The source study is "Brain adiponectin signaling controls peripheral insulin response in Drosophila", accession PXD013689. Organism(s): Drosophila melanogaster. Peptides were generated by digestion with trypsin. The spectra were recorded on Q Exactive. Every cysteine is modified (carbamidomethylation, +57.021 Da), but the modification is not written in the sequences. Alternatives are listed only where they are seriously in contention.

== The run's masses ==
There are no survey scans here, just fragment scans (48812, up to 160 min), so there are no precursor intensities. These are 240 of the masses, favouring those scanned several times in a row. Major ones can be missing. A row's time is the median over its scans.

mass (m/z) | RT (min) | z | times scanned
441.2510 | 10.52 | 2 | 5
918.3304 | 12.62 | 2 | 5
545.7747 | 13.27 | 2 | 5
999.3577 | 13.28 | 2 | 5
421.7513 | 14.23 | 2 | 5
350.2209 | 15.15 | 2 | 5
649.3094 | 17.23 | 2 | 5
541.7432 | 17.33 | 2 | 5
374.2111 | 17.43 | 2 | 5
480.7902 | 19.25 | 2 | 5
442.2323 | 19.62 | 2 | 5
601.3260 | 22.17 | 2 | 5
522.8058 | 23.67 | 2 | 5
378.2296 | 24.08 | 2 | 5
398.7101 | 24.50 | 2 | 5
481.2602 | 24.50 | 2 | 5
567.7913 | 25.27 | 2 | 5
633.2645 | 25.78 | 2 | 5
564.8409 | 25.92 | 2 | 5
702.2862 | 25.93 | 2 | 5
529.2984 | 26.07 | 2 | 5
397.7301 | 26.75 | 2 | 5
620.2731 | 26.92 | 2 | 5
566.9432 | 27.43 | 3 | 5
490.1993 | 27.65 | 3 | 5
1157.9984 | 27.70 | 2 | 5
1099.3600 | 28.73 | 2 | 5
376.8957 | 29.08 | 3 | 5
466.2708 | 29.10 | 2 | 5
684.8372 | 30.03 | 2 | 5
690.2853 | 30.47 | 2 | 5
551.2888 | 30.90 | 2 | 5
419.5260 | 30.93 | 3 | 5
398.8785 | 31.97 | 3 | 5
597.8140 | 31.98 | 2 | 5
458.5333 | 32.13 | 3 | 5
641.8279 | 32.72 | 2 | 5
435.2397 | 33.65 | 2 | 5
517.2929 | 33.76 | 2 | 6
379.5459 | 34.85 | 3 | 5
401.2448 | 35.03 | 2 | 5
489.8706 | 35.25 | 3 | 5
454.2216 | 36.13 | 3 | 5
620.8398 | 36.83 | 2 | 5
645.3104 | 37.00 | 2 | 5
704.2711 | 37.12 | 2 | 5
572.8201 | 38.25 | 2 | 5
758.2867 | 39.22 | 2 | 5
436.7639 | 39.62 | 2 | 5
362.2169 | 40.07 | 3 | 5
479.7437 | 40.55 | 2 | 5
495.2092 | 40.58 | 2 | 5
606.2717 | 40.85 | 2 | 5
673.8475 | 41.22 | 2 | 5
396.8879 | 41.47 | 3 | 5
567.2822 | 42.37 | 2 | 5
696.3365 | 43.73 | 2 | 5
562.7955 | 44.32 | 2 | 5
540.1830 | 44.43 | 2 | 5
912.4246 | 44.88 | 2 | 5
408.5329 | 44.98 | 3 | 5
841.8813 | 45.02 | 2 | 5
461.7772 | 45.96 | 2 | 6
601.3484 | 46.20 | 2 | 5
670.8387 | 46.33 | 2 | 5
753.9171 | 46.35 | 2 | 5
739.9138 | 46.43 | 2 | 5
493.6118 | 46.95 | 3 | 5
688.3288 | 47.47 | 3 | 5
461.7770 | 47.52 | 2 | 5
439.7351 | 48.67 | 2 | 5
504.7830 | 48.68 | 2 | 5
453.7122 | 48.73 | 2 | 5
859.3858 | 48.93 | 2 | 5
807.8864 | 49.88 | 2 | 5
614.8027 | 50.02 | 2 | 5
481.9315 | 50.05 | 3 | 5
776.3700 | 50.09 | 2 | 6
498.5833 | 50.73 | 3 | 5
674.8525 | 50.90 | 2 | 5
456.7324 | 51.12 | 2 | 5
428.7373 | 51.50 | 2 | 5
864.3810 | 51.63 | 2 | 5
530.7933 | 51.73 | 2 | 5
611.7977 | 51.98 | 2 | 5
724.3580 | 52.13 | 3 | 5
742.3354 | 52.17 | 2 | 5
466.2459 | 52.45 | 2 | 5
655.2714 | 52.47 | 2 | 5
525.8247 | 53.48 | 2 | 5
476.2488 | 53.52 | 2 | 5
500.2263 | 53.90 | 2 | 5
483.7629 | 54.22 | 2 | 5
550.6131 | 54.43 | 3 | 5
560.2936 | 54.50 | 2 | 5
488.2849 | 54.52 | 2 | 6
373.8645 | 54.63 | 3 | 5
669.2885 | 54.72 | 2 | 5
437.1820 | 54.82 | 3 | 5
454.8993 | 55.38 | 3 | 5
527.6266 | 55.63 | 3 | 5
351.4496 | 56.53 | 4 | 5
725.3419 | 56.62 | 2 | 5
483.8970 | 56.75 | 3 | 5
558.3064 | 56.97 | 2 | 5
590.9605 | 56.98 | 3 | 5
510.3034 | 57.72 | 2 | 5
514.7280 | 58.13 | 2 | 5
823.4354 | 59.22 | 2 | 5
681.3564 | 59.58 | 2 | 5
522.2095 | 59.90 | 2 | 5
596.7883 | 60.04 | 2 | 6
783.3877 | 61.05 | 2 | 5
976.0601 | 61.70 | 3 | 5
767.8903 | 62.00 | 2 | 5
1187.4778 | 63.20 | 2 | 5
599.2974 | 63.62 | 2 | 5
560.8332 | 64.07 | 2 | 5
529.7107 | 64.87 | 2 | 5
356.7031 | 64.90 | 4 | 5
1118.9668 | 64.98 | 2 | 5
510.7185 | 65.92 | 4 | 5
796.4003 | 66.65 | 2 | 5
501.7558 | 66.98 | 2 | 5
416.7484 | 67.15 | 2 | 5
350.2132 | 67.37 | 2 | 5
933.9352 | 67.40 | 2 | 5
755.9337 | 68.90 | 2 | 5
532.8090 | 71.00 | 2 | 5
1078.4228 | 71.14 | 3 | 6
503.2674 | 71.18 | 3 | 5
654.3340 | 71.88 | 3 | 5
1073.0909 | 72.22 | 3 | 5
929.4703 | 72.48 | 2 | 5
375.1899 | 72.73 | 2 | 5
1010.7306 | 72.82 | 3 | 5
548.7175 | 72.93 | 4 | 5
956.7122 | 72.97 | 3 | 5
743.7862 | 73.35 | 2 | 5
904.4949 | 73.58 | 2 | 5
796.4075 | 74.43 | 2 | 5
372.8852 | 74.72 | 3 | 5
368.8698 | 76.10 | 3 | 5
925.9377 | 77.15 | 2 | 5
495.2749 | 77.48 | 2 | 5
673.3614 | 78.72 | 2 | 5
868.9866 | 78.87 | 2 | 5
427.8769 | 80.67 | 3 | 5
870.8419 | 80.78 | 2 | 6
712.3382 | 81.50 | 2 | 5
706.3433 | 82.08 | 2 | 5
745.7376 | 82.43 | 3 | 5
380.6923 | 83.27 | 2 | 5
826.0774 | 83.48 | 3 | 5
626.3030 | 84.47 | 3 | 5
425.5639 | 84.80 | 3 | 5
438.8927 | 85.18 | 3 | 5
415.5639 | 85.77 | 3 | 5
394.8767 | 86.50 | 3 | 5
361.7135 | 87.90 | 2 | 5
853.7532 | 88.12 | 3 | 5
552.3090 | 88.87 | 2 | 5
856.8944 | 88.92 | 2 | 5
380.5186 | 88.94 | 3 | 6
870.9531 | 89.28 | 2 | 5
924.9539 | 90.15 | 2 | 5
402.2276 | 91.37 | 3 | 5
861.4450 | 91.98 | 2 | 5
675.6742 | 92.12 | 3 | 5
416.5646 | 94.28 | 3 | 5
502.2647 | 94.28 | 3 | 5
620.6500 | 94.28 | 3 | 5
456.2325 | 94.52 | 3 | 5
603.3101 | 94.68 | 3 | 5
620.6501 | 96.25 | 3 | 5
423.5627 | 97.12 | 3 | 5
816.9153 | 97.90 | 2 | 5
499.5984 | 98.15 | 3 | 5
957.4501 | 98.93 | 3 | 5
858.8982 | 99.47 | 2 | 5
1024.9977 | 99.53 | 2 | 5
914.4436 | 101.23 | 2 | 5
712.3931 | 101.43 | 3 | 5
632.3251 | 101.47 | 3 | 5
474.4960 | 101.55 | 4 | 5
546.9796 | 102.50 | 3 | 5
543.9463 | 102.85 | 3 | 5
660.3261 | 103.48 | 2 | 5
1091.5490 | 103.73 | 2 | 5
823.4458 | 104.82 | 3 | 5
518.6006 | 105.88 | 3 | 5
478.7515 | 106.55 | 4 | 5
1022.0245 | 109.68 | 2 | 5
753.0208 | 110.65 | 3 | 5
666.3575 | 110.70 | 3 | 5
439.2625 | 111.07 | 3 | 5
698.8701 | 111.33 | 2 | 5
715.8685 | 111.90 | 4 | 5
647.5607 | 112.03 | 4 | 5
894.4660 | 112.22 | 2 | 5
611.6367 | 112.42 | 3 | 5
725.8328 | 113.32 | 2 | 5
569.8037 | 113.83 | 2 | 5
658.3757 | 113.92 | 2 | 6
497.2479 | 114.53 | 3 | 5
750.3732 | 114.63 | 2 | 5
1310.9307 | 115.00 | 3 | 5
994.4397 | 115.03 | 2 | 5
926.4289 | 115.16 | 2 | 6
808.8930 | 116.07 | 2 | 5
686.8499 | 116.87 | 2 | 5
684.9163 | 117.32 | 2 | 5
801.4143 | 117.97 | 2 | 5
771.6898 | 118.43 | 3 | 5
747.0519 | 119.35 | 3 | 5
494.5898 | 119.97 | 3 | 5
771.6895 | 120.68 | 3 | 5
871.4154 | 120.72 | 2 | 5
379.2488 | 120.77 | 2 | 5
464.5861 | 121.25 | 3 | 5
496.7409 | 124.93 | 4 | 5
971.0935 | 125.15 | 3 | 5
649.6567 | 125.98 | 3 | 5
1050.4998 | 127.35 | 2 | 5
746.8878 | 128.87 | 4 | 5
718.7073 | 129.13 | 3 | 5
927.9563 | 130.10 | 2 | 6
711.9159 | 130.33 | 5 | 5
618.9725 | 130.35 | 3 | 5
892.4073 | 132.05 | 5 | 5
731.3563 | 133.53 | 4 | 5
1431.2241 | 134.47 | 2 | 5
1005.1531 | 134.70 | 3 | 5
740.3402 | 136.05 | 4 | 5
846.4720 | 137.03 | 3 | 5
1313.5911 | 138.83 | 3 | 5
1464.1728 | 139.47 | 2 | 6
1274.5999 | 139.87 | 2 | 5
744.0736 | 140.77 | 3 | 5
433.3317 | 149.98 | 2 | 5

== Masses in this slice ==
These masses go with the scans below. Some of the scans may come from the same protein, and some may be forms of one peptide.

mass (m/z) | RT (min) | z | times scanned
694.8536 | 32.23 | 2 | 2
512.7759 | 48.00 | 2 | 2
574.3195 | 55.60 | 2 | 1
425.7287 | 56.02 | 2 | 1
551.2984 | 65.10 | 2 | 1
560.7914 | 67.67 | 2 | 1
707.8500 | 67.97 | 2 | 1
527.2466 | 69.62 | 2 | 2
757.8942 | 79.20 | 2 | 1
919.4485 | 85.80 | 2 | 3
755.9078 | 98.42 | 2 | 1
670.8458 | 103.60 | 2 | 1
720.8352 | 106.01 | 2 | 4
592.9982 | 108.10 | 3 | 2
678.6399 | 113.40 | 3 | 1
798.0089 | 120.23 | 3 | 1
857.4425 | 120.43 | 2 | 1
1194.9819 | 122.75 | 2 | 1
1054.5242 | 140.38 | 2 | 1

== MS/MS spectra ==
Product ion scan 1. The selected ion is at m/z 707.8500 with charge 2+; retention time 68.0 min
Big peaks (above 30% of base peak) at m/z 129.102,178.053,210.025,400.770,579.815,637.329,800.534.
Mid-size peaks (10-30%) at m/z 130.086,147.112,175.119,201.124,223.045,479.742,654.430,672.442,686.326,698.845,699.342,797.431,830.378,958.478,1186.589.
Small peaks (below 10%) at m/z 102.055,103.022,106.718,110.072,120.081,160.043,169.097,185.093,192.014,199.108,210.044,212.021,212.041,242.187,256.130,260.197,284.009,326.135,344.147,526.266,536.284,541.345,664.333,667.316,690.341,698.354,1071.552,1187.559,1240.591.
Fragment ions:
  175.12 y1 +R
  667.32 y5
  830.38 y6 +Y
  958.48 y7 +K
  479.74 y7^2
  1071.55 y8 +I
  536.28 y8^2
  1186.59 y9 +D
  344.15 b3 +EVD
  1240.59 b10
  326.14 b3-H2O
  102.06 a1
  201.12 a2
  698.85 p-H2O^2
  699.34 p-NH3^2
Sequence: EVDIKYNQYSR
Posterior probability: 0.90
Other candidates: none found
From: Laminin subunit gamma-1 (LanB2, P15215)

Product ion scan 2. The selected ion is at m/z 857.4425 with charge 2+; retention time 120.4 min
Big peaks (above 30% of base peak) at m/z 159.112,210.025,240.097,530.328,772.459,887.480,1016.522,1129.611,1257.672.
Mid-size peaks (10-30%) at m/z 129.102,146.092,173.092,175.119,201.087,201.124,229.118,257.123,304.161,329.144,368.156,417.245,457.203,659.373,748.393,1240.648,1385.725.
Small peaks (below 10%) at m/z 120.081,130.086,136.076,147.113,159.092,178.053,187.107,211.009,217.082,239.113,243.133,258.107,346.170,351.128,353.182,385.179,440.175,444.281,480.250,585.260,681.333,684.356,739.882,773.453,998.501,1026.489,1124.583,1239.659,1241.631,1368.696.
Fragment ions:
  175.12 y1 +R
  304.16 y2 +E
  417.25 y3 +L
  530.33 y4 +L
  659.37 y5 +E
  772.46 y6 +I
  887.48 y7 +D
  1016.52 y8 +E
  1129.61 y9 +L
  1257.67 y10 +Q
  1385.73 y11 +Q
  201.09 b2 +AE
  329.14 b3 +Q
  457.20 b4 +Q
  585.26 b5 +Q
  998.50 y8-H2O
  1239.66 y10-H2O
  1240.65 y10-NH3
  1368.70 y11-NH3
  684.36 y11-H2O^2
  748.39 y12-H2O^2
  440.18 b4-NH3
  173.09 a2
  201.12 int(DI-CO)
  229.12 int(DI)
  240.10 int(EQ-H2O)
  243.13 int(LE)
  257.12 int(QQ)
  258.11 int(EQ)
  385.18 int(QQQ)
Sequence: AEQQQLEDIELLER
Posterior probability: 0.90
Other candidates: none found
From: Laminin subunit gamma-1 (LanB2, P15215)

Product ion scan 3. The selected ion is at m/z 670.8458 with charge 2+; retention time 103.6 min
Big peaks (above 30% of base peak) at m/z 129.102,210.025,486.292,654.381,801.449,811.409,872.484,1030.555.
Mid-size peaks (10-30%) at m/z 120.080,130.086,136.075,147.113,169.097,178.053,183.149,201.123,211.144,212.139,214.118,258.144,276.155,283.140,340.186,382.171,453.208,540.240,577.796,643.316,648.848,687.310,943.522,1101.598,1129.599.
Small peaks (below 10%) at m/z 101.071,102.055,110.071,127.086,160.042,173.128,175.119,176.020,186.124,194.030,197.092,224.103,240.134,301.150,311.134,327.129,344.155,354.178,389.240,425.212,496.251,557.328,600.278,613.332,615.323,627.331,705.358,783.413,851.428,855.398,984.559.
Fragment ions:
  147.11 y1 +K
  801.45 y7
  872.48 y8 +A
  943.52 y9 +A
  1030.56 y10 +S
  1101.60 y11 +A
  615.32 y12^2 +Q
  311.13 b3 +[Gln->pyro-Glu]-QQA
  540.24 b6 +SAA
  129.10 y1-H2O
  130.09 y1-NH3
  283.14 a3
  101.07 immonium Q
Sequence: [Gln->pyro-Glu]-QQASAANPDKISK
Posterior probability: 0.99
Other candidates: none found
From: Succinate dehydrogenase [ubiquinone] flavoprotein subunit, mitochondrial (SdhA, Q94523)

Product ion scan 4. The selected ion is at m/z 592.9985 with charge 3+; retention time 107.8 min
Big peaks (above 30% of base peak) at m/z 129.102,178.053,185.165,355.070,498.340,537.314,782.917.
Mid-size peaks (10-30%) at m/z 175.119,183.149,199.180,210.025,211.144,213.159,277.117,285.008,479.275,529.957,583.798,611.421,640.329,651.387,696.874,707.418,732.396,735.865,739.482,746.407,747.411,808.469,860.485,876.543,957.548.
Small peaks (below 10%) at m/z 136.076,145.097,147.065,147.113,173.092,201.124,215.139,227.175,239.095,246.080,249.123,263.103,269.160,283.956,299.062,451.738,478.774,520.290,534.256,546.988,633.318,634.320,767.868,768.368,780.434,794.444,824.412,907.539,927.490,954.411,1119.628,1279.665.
Fragment ions:
  175.12 y1 +R
  498.34 y4 +PLI
  611.42 y5 +I
  739.48 y6 +Q
  876.54 y7 +H
  1119.63 y9 +NE
  696.87 y11^2 +LC
  732.40 y12^2 +A
  782.92 y13^2 +T
  213.16 b2 +LV
  640.33 b11^2
  185.17 a2
Sequence: LVTALCNEHQIPLIR
Posterior probability: 0.99
Other candidates: none found
From: Small ribosomal subunit protein eS12 (RpS12, P80455)

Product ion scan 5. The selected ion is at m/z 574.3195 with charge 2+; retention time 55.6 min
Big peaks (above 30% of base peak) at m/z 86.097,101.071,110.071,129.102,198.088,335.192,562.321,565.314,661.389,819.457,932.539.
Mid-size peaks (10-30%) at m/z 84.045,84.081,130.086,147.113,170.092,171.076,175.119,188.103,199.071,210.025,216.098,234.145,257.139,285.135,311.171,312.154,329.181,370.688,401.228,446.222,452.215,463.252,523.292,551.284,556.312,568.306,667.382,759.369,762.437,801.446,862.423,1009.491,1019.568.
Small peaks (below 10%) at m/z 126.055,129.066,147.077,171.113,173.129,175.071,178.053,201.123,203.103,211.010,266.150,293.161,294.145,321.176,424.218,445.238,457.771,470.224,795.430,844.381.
Fragment ions:
  147.11 y1 +K
  234.15 y2 +S
  335.19 y3 +T
  463.25 y4 +Q
  562.32 y5 +V
  661.39 y6 +V
  762.44 y7 +T
  819.46 y8 +G
  932.54 y9 +L
  1019.57 y10 +S
  216.10 b2 +QS
  329.18 b3 +L
  129.10 y1-H2O
  130.09 y1-NH3
  445.24 y4-H2O
  446.22 y4-NH3
  801.45 y8-H2O
  401.23 y8-H2O^2
  457.77 y9-H2O^2
  198.09 b2-H2O
  199.07 b2-NH3
  311.17 b3-H2O
  312.15 b3-NH3
  470.22 b5-NH3
  568.31 b6-H2O
  667.38 b7-H2O
  795.43 b8-H2O
  101.07 a1
  188.10 a2
  565.31 p-H2O^2
  171.11 int(LG)
  173.13 int(SL-CO)
  201.12 int(SL)
  84.05 immonium Q-NH3
  84.08 immonium K-NH3
  86.10 immonium L/I
Sequence: QSLGTVVQTSK
Posterior probability: 0.99
Other candidates: none found
From: Laminin subunit gamma-1 (LanB2, P15215)

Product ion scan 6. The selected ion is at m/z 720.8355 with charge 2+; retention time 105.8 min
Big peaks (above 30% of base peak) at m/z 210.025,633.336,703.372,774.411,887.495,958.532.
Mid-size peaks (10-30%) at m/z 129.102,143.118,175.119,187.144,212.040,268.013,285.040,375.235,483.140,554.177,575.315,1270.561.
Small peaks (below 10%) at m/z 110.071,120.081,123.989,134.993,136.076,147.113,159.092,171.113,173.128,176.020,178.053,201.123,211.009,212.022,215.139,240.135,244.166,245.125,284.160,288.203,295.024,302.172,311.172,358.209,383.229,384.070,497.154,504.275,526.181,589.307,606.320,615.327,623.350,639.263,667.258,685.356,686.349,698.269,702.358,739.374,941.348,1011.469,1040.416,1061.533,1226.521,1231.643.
Fragment ions:
  147.11 y1 +K
  698.27 y5
  941.35 y7 +NE
  1040.42 y8 +V
  1226.52 y10 +SV
  215.14 b2 +TL
  302.17 b3 +S
  129.10 y1-H2O
  284.16 b3-H2O
  383.23 b4-H2O
  187.14 a2
Sequence: TLSVVNEMCEMK
Posterior probability: 0.90
Other candidates: none found
From: Ribosome biogenesis protein BRX1 homolog (CG11583, Q9VZE6)

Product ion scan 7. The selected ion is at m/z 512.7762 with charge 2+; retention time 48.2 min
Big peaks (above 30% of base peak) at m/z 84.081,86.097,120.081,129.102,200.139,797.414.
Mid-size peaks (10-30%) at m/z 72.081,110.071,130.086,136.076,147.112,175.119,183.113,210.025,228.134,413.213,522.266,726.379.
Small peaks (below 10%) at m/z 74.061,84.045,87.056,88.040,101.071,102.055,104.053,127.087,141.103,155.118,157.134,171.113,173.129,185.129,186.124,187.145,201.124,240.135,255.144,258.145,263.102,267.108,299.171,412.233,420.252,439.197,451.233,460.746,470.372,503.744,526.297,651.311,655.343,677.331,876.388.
Fragment ions:
  147.11 y1 +K
  413.21 y3 +HE
  526.30 y4 +I
  655.34 y5 +E
  726.38 y6 +A
  797.41 y7 +A
  228.13 b2 +NI
  299.17 b3 +A
  129.10 y1-H2O
  130.09 y1-NH3
  258.15 y2-H2O
  87.06 a1
  200.14 a2
  157.13 int(IA-CO)
  185.13 int(IA)
  267.11 int(HE)
  84.05 immonium E-H2O
  84.08 immonium K-NH3
  86.10 immonium L/I
  102.06 immonium E
  110.07 immonium H
Sequence: NIAAEIHEK
Posterior probability: 0.99
Other candidates: none found
From: Eukaryotic translation initiation factor 5 (eIF5, Q9VXK6)

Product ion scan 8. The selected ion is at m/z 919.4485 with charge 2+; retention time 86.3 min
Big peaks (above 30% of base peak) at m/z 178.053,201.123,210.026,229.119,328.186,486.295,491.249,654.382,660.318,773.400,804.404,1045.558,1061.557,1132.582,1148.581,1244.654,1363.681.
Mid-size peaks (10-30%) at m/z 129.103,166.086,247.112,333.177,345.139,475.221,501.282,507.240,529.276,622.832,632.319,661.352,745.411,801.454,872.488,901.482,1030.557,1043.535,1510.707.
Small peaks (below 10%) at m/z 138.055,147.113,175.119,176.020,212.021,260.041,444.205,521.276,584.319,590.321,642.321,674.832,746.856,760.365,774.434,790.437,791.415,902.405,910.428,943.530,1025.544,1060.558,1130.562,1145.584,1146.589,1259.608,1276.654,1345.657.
Fragment ions: no ion series assigned
Sequence: no confident match

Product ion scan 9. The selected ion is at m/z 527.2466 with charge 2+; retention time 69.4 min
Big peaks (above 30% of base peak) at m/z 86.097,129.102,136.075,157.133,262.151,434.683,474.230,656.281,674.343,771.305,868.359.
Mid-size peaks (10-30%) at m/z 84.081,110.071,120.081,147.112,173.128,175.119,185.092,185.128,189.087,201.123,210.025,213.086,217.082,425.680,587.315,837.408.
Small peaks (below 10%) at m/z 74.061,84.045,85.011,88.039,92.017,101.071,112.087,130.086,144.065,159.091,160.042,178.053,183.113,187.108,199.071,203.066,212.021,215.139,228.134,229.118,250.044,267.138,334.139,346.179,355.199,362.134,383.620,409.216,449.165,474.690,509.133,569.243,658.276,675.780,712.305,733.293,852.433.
Fragment ions:
  175.12 y1 +R
  262.15 y2 +S
  474.23 y4 +PD
  587.32 y5 +L
  674.34 y6 +S
  837.41 y7 +Y
  217.08 b2 +DT
  199.07 b2-H2O
  362.13 b3-H2O
  449.17 b4-H2O
  88.04 a1
  189.09 a2
  74.06 immonium T
  86.10 immonium L/I
  112.09 immonium R-NH3
  136.08 immonium Y
Sequence: DTYSLPDSR
Posterior probability: 0.95
Other candidates: none found
From: Laminin subunit gamma-1 (LanB2, P15215)

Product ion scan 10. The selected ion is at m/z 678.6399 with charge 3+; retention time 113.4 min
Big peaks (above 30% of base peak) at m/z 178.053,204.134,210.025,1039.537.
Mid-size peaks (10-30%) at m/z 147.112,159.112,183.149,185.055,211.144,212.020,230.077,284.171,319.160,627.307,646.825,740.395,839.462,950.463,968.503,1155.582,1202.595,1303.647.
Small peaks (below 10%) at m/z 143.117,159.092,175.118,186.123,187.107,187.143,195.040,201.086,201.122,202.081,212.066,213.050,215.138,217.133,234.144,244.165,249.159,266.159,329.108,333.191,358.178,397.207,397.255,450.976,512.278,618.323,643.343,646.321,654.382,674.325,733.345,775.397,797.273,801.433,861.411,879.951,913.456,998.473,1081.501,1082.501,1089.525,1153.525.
Fragment ions:
  147.11 y1 +K
  284.17 y2 +H
  397.26 y3 +L
  512.28 y4 +D
  627.31 y5 +D
  740.40 y6 +I
  839.46 y7 +V
  968.50 y8 +E
  1039.54 y9 +A
  1202.60 y10 +Y
  1303.65 y11 +T
  230.08 b2 +DN
  266.16 y2-H2O
  212.07 b2-H2O
  213.05 b2-NH3
  202.08 a2
Sequence: DNSGDGGQTYAEVIDDLHK
Posterior probability: 0.99
Other candidates: none found
From: Laminin subunit gamma-1 (LanB2, P15215)

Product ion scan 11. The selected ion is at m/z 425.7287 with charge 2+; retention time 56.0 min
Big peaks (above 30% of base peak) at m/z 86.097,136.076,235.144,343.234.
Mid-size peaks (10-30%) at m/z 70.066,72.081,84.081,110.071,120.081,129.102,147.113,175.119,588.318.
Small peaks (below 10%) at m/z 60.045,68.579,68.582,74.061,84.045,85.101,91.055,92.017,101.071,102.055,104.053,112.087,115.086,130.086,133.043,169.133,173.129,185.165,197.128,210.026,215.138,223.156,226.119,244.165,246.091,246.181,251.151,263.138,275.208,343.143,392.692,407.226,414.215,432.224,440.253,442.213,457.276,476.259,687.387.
Fragment ions:
  147.11 y1 +K
  246.18 y2 +V
  343.23 y3 +P
  457.28 y4 +N
  588.32 y5 +M
  687.39 y6 +V
  263.14 b2 +YV
  129.10 y1-H2O
  130.09 y1-NH3
  440.25 y4-NH3
  235.14 a2
  169.13 int(PV-CO)
  197.13 int(PV)
  246.09 int(MN)
  343.14 int(MNP)
  442.21 int(VMNP)
  70.07 immonium P
  72.08 immonium V
  84.08 immonium K-NH3
  104.05 immonium M
  136.08 immonium Y
Sequence: YVMNPVK
Posterior probability: 0.99
Other candidates: none found
From: Ribosome biogenesis protein BRX1 homolog (CG11583, Q9VZE6)

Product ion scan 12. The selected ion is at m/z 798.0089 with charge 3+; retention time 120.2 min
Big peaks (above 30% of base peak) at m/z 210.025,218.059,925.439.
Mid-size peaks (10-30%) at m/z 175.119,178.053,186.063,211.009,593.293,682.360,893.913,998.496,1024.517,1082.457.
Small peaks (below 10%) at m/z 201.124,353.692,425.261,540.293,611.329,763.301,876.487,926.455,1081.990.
Fragment ions:
  175.12 y1 +R
  425.26 y3 +LH
  540.29 y4 +D
  611.33 y5 +A
  682.36 y6 +A
  925.44 y8 +QD
  1024.52 y9 +V
  893.91 y15^2
  218.06 b2 +GC
Sequence: GCIDCPDCYNLVQDAADLHR
Posterior probability: 0.90
Other candidates: none found
From: Laminin subunit gamma-1 (LanB2, P15215)

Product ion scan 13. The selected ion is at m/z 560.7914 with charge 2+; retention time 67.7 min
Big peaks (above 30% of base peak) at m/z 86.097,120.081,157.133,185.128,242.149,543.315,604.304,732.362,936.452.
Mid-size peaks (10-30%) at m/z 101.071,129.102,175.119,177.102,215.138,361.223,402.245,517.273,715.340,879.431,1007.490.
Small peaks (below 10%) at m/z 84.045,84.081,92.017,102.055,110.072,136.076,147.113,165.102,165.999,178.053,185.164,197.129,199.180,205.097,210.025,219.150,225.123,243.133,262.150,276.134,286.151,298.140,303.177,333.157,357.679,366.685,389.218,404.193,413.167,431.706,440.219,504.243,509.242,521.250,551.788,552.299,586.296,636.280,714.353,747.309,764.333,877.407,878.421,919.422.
Fragment ions:
  175.12 y1 +R
  303.18 y2 +Q
  402.25 y3 +V
  732.36 y6 +QSD
  366.69 y6^2
  879.43 y7 +F
  440.22 y7^2
  936.45 y8 +G
  1007.49 y9 +A
  504.24 y9^2
  185.13 b2 +LA
  242.15 b3 +G
  389.22 b4 +F
  517.27 b5 +Q
  604.30 b6 +S
  286.15 y2-NH3
  714.35 y6-H2O
  715.34 y6-NH3
  357.68 y6-H2O^2
  431.71 y7-NH3^2
  919.42 y8-NH3
  586.30 b6-H2O
  157.13 a2
  361.22 a4
  551.79 p-H2O^2
  177.10 int(GF-CO)
  205.10 int(GF)
  276.13 int(FQ)
  333.16 int(GFQ)
  404.19 int(AGFQ)
  84.05 immonium Q-NH3
  86.10 immonium L/I
  101.07 immonium Q
  120.08 immonium F
Sequence: LAGFQSDVQR
Posterior probability: 0.99
Other candidates: none found
From: Laminin subunit gamma-1 (LanB2, P15215)

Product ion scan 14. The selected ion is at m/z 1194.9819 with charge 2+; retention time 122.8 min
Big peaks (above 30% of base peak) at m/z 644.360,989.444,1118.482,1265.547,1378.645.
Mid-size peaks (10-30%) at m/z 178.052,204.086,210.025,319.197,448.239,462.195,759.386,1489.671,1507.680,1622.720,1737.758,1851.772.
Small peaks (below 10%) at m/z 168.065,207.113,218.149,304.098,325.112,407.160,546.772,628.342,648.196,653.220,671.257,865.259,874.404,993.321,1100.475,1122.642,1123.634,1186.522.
Fragment ions:
  218.15 y2 +AK
  319.20 y3 +T
  448.24 y4 +E
  644.36 y6 +PV
  759.39 y7 +D
  874.40 y8 +D
  989.44 y9 +D
  1118.48 y10 +E
  1265.55 y11 +F
  1378.65 y12 +L
  1507.68 y13 +E
  1622.72 y14 +D
  1851.77 y16 +DN
  407.16 b4
  653.22 b6 +MD
  1100.48 y10-H2O
  1489.67 y13-H2O
  865.26 b8-NH3
  993.32 b9-H2O
  207.11 a2
  304.10 int(DGM)
Sequence: AYDGMDNDELFEDDDPVETAK
Posterior probability: 0.99
Other candidates: none found
From: Ribosome biogenesis protein BRX1 homolog (CG11583, Q9VZE6)

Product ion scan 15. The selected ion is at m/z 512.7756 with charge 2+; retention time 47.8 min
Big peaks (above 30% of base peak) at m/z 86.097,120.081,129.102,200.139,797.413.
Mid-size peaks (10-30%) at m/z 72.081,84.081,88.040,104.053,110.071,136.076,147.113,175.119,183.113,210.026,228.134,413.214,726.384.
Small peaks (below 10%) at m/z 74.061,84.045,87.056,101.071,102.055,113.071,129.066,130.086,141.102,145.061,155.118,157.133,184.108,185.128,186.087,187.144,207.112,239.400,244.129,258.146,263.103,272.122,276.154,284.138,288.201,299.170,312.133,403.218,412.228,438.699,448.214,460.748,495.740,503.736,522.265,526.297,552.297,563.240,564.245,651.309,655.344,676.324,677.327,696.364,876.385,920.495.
Same precursor as scan 7 and at about the same time. Recurring here: scan 7's b2, b3, y1, y3, y4, y5, y6 and y7.
Fragment ions:
  147.11 y1 +K
  276.15 y2 +E
  413.21 y3 +H
  526.30 y4 +I
  655.34 y5 +E
  726.38 y6 +A
  797.41 y7 +A
  228.13 b2 +NI
  299.17 b3 +A
  129.10 y1-H2O
  130.09 y1-NH3
  258.15 y2-H2O
  87.06 a1
  200.14 a2
  157.13 int(IA-CO)
  185.13 int(IA)
  272.12 int(AAE)
  84.05 immonium E-H2O
  84.08 immonium K-NH3
  86.10 immonium L/I
  102.06 immonium E
  110.07 immonium H
Sequence: NIAAEIHEK
Posterior probability: 0.99
Other candidates: none found
From: Eukaryotic translation initiation factor 5 (eIF5, Q9VXK6)

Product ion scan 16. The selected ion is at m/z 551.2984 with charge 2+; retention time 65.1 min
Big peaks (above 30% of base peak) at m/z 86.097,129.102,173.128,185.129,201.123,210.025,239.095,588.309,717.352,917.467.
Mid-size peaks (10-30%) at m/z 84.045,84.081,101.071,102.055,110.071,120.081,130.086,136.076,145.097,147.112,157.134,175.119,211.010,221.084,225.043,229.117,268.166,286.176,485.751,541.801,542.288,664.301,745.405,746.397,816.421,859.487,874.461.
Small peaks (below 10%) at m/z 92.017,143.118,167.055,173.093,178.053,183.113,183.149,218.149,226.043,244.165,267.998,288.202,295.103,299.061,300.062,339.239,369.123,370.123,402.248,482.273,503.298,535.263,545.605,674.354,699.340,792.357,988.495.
Fragment ions:
  175.12 y1 +R
  402.25 y3 +IN
  588.31 y5 +GE
  717.35 y6 +E
  816.42 y7 +V
  917.47 y8 +T
  185.13 b2 +LA
  286.18 b3 +T
  699.34 y6-H2O
  485.75 y9-H2O^2
  268.17 b3-H2O
  157.13 a2
  542.29 p-H2O^2
  84.05 immonium E-H2O
  86.10 immonium L/I
  102.06 immonium E
Sequence: LATVEGEINR
Posterior probability: 0.99
Other candidates: none found
From: Laminin subunit gamma-1 (LanB2, P15215)

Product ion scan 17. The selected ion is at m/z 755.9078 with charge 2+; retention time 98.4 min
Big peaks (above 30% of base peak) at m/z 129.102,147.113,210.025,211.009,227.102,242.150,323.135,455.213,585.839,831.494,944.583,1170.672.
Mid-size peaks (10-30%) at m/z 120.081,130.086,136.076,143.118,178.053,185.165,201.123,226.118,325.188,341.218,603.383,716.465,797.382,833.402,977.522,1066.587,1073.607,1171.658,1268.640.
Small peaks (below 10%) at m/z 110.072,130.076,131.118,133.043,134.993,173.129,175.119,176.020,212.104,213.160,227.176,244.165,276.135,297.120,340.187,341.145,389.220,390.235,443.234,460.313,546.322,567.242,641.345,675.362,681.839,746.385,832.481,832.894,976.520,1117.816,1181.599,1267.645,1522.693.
Fragment ions:
  147.11 y1 +K
  603.38 y5
  716.47 y6 +I
  831.49 y7 +D
  944.58 y8 +I
  1170.67 y10 +PE
  585.84 y10^2
  341.15 b3 +[Gln->pyro-Glu]-QTQ
  567.24 b5 +PE
  129.10 y1-H2O
  130.09 y1-NH3
  323.14 b3-H2O
  340.19 int(PEI)
  455.21 int(PEID)
Sequence: [Gln->pyro-Glu]-QTQPEIDISQLKK
Posterior probability: 0.99
Other candidates: none found
From: Laminin subunit gamma-1 (LanB2, P15215)

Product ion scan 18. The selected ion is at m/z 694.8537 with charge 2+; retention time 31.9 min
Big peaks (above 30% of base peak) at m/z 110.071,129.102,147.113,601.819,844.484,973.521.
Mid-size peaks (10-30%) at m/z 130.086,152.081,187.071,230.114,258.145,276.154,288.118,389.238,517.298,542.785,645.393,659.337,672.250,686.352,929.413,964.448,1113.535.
Fragment ions:
  147.11 y1 +K
  276.15 y2 +E
  389.24 y3 +I
  517.30 y4 +Q
  645.39 y5 +K
  844.48 y7 +AQ
  973.52 y8 +E
  601.82 y10^2 +TQ
  659.34 y11^2 +D
  187.07 b2 +AD
  288.12 b3 +T
  129.10 y1-H2O
  130.09 y1-NH3
  258.15 y2-H2O
  542.79 y9-NH3^2
  230.11 int(TQ)
Sequence: ADTQEAQKQIEK
Posterior probability: 0.99
Other candidates: none found
From: Laminin subunit gamma-1 (LanB2, P15215)

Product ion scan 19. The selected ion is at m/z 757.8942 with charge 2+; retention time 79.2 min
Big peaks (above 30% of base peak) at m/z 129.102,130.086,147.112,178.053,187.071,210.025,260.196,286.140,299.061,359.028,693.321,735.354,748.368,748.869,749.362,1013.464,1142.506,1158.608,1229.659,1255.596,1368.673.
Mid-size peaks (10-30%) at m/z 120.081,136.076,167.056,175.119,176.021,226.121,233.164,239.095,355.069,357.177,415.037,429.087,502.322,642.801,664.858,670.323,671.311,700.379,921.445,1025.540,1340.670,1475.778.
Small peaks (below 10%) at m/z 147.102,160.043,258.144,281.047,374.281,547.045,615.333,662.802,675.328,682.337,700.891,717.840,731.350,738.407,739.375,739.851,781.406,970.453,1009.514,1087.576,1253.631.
Fragment ions:
  147.11 y1 +K
  260.20 y2 +L
  502.32 y4 +EL
  1087.58 y9
  1158.61 y10 +A
  1229.66 y11 +A
  615.33 y11^2
  664.86 y12^2 +V
  700.38 y13^2 +A
  187.07 b2 +DA
  286.14 b3 +V
  357.18 b4 +A
  1013.46 b10
  1142.51 b11 +E
  1255.60 b12 +L
  1368.67 b13 +L
  129.10 y1-H2O
  130.09 y1-NH3
  258.14 a3
Sequence: DAVAANERADELLK
Posterior probability: 0.99
Other candidates: none found
From: Laminin subunit gamma-1 (LanB2, P15215)

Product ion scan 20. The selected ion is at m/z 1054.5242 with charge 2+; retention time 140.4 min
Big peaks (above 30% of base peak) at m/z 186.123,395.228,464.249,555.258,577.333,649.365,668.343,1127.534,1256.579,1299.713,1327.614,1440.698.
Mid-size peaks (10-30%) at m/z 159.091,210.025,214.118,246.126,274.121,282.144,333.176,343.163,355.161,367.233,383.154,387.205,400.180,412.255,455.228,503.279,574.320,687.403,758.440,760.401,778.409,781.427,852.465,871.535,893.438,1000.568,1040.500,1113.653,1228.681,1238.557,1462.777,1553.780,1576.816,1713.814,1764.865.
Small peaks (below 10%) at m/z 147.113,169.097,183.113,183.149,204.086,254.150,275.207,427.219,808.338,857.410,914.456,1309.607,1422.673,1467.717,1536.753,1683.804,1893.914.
Fragment ions:
  147.11 y1 +K
  275.21 y2 +K
  649.37 y5 +PNY
  778.41 y6 +E
  893.44 y7 +D
  1040.50 y8 +F
  1127.53 y9 +S
  1256.58 y10 +E
  1327.61 y11 +A
  1440.70 y12 +L
  1553.78 y13 +I
  1713.81 y14 +C
  857.41 y14^2
  282.14 b3 +[Gln->pyro-Glu]-QAV
  395.23 b4 +L
  555.26 b5 +C
  668.34 b6 +I
  781.43 b7 +L
  852.47 b8 +A
  760.40 y6-H2O
  1238.56 y10-H2O
  1309.61 y11-H2O
  1536.75 y13-NH3
  254.15 a3
  367.23 a4
  246.13 int(LC-CO)
  274.12 int(LC)
  387.21 int(LCI)
Sequence: [Gln->pyro-Glu]-QAVLCILAESFDEPNYKK
Posterior probability: 0.99
Other candidates: none found
From: Small ribosomal subunit protein eS12 (RpS12, P80455)

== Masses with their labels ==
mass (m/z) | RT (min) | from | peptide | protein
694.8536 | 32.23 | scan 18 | ADTQEAQKQIEK | LanB2
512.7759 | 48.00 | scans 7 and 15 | NIAAEIHEK | eIF5
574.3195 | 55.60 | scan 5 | QSLGTVVQTSK | LanB2
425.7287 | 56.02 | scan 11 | YVMNPVK | CG11583
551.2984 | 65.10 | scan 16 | LATVEGEINR | LanB2
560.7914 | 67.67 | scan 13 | LAGFQSDVQR | LanB2
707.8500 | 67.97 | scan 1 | EVDIKYNQYSR | LanB2
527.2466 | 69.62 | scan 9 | DTYSLPDSR | LanB2
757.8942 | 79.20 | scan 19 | DAVAANERADELLK | LanB2
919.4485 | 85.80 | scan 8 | no label | -
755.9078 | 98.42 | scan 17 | [Gln->pyro-Glu]-QTQPEIDISQLKK | LanB2
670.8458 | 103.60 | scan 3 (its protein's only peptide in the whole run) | [Gln->pyro-Glu]-QQASAANPDKISK | SdhA (rests on one peptide)
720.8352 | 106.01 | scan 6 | TLSVVNEMCEMK | CG11583
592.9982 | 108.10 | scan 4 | LVTALCNEHQIPLIR | RpS12
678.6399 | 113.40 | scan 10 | DNSGDGGQTYAEVIDDLHK | LanB2
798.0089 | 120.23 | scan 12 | GCIDCPDCYNLVQDAADLHR | LanB2
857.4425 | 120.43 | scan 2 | AEQQQLEDIELLER | LanB2
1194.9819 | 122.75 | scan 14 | AYDGMDNDELFEDDDPVETAK | CG11583
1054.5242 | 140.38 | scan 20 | [Gln->pyro-Glu]-QAVLCILAESFDEPNYKK | RpS12

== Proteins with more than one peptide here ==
- Scans 1, 2, 5, 9, 10, 12, 13, 16, 17, 18 and 19: 11 peptides of Laminin subunit gamma-1 (LanB2, P15215). These scans cover residues 197-205, 554-564, 1046-1065, 1109-1127, 1269-1279, 1302-1328, 1358-1371, 1400-1409, 1532-1543 and 1573-1582 of its 1639 residues.
- Scans 4 and 20: 2 peptides of Small ribosomal subunit protein eS12 (RpS12, P80455). These scans cover residues 53-85 of its 139 residues.
- Scans 6, 11 and 14: 3 peptides of Ribosome biogenesis protein BRX1 homolog (CG11583, Q9VZE6). These scans cover residues 89-100, 228-234 and 287-307 of its 359 residues.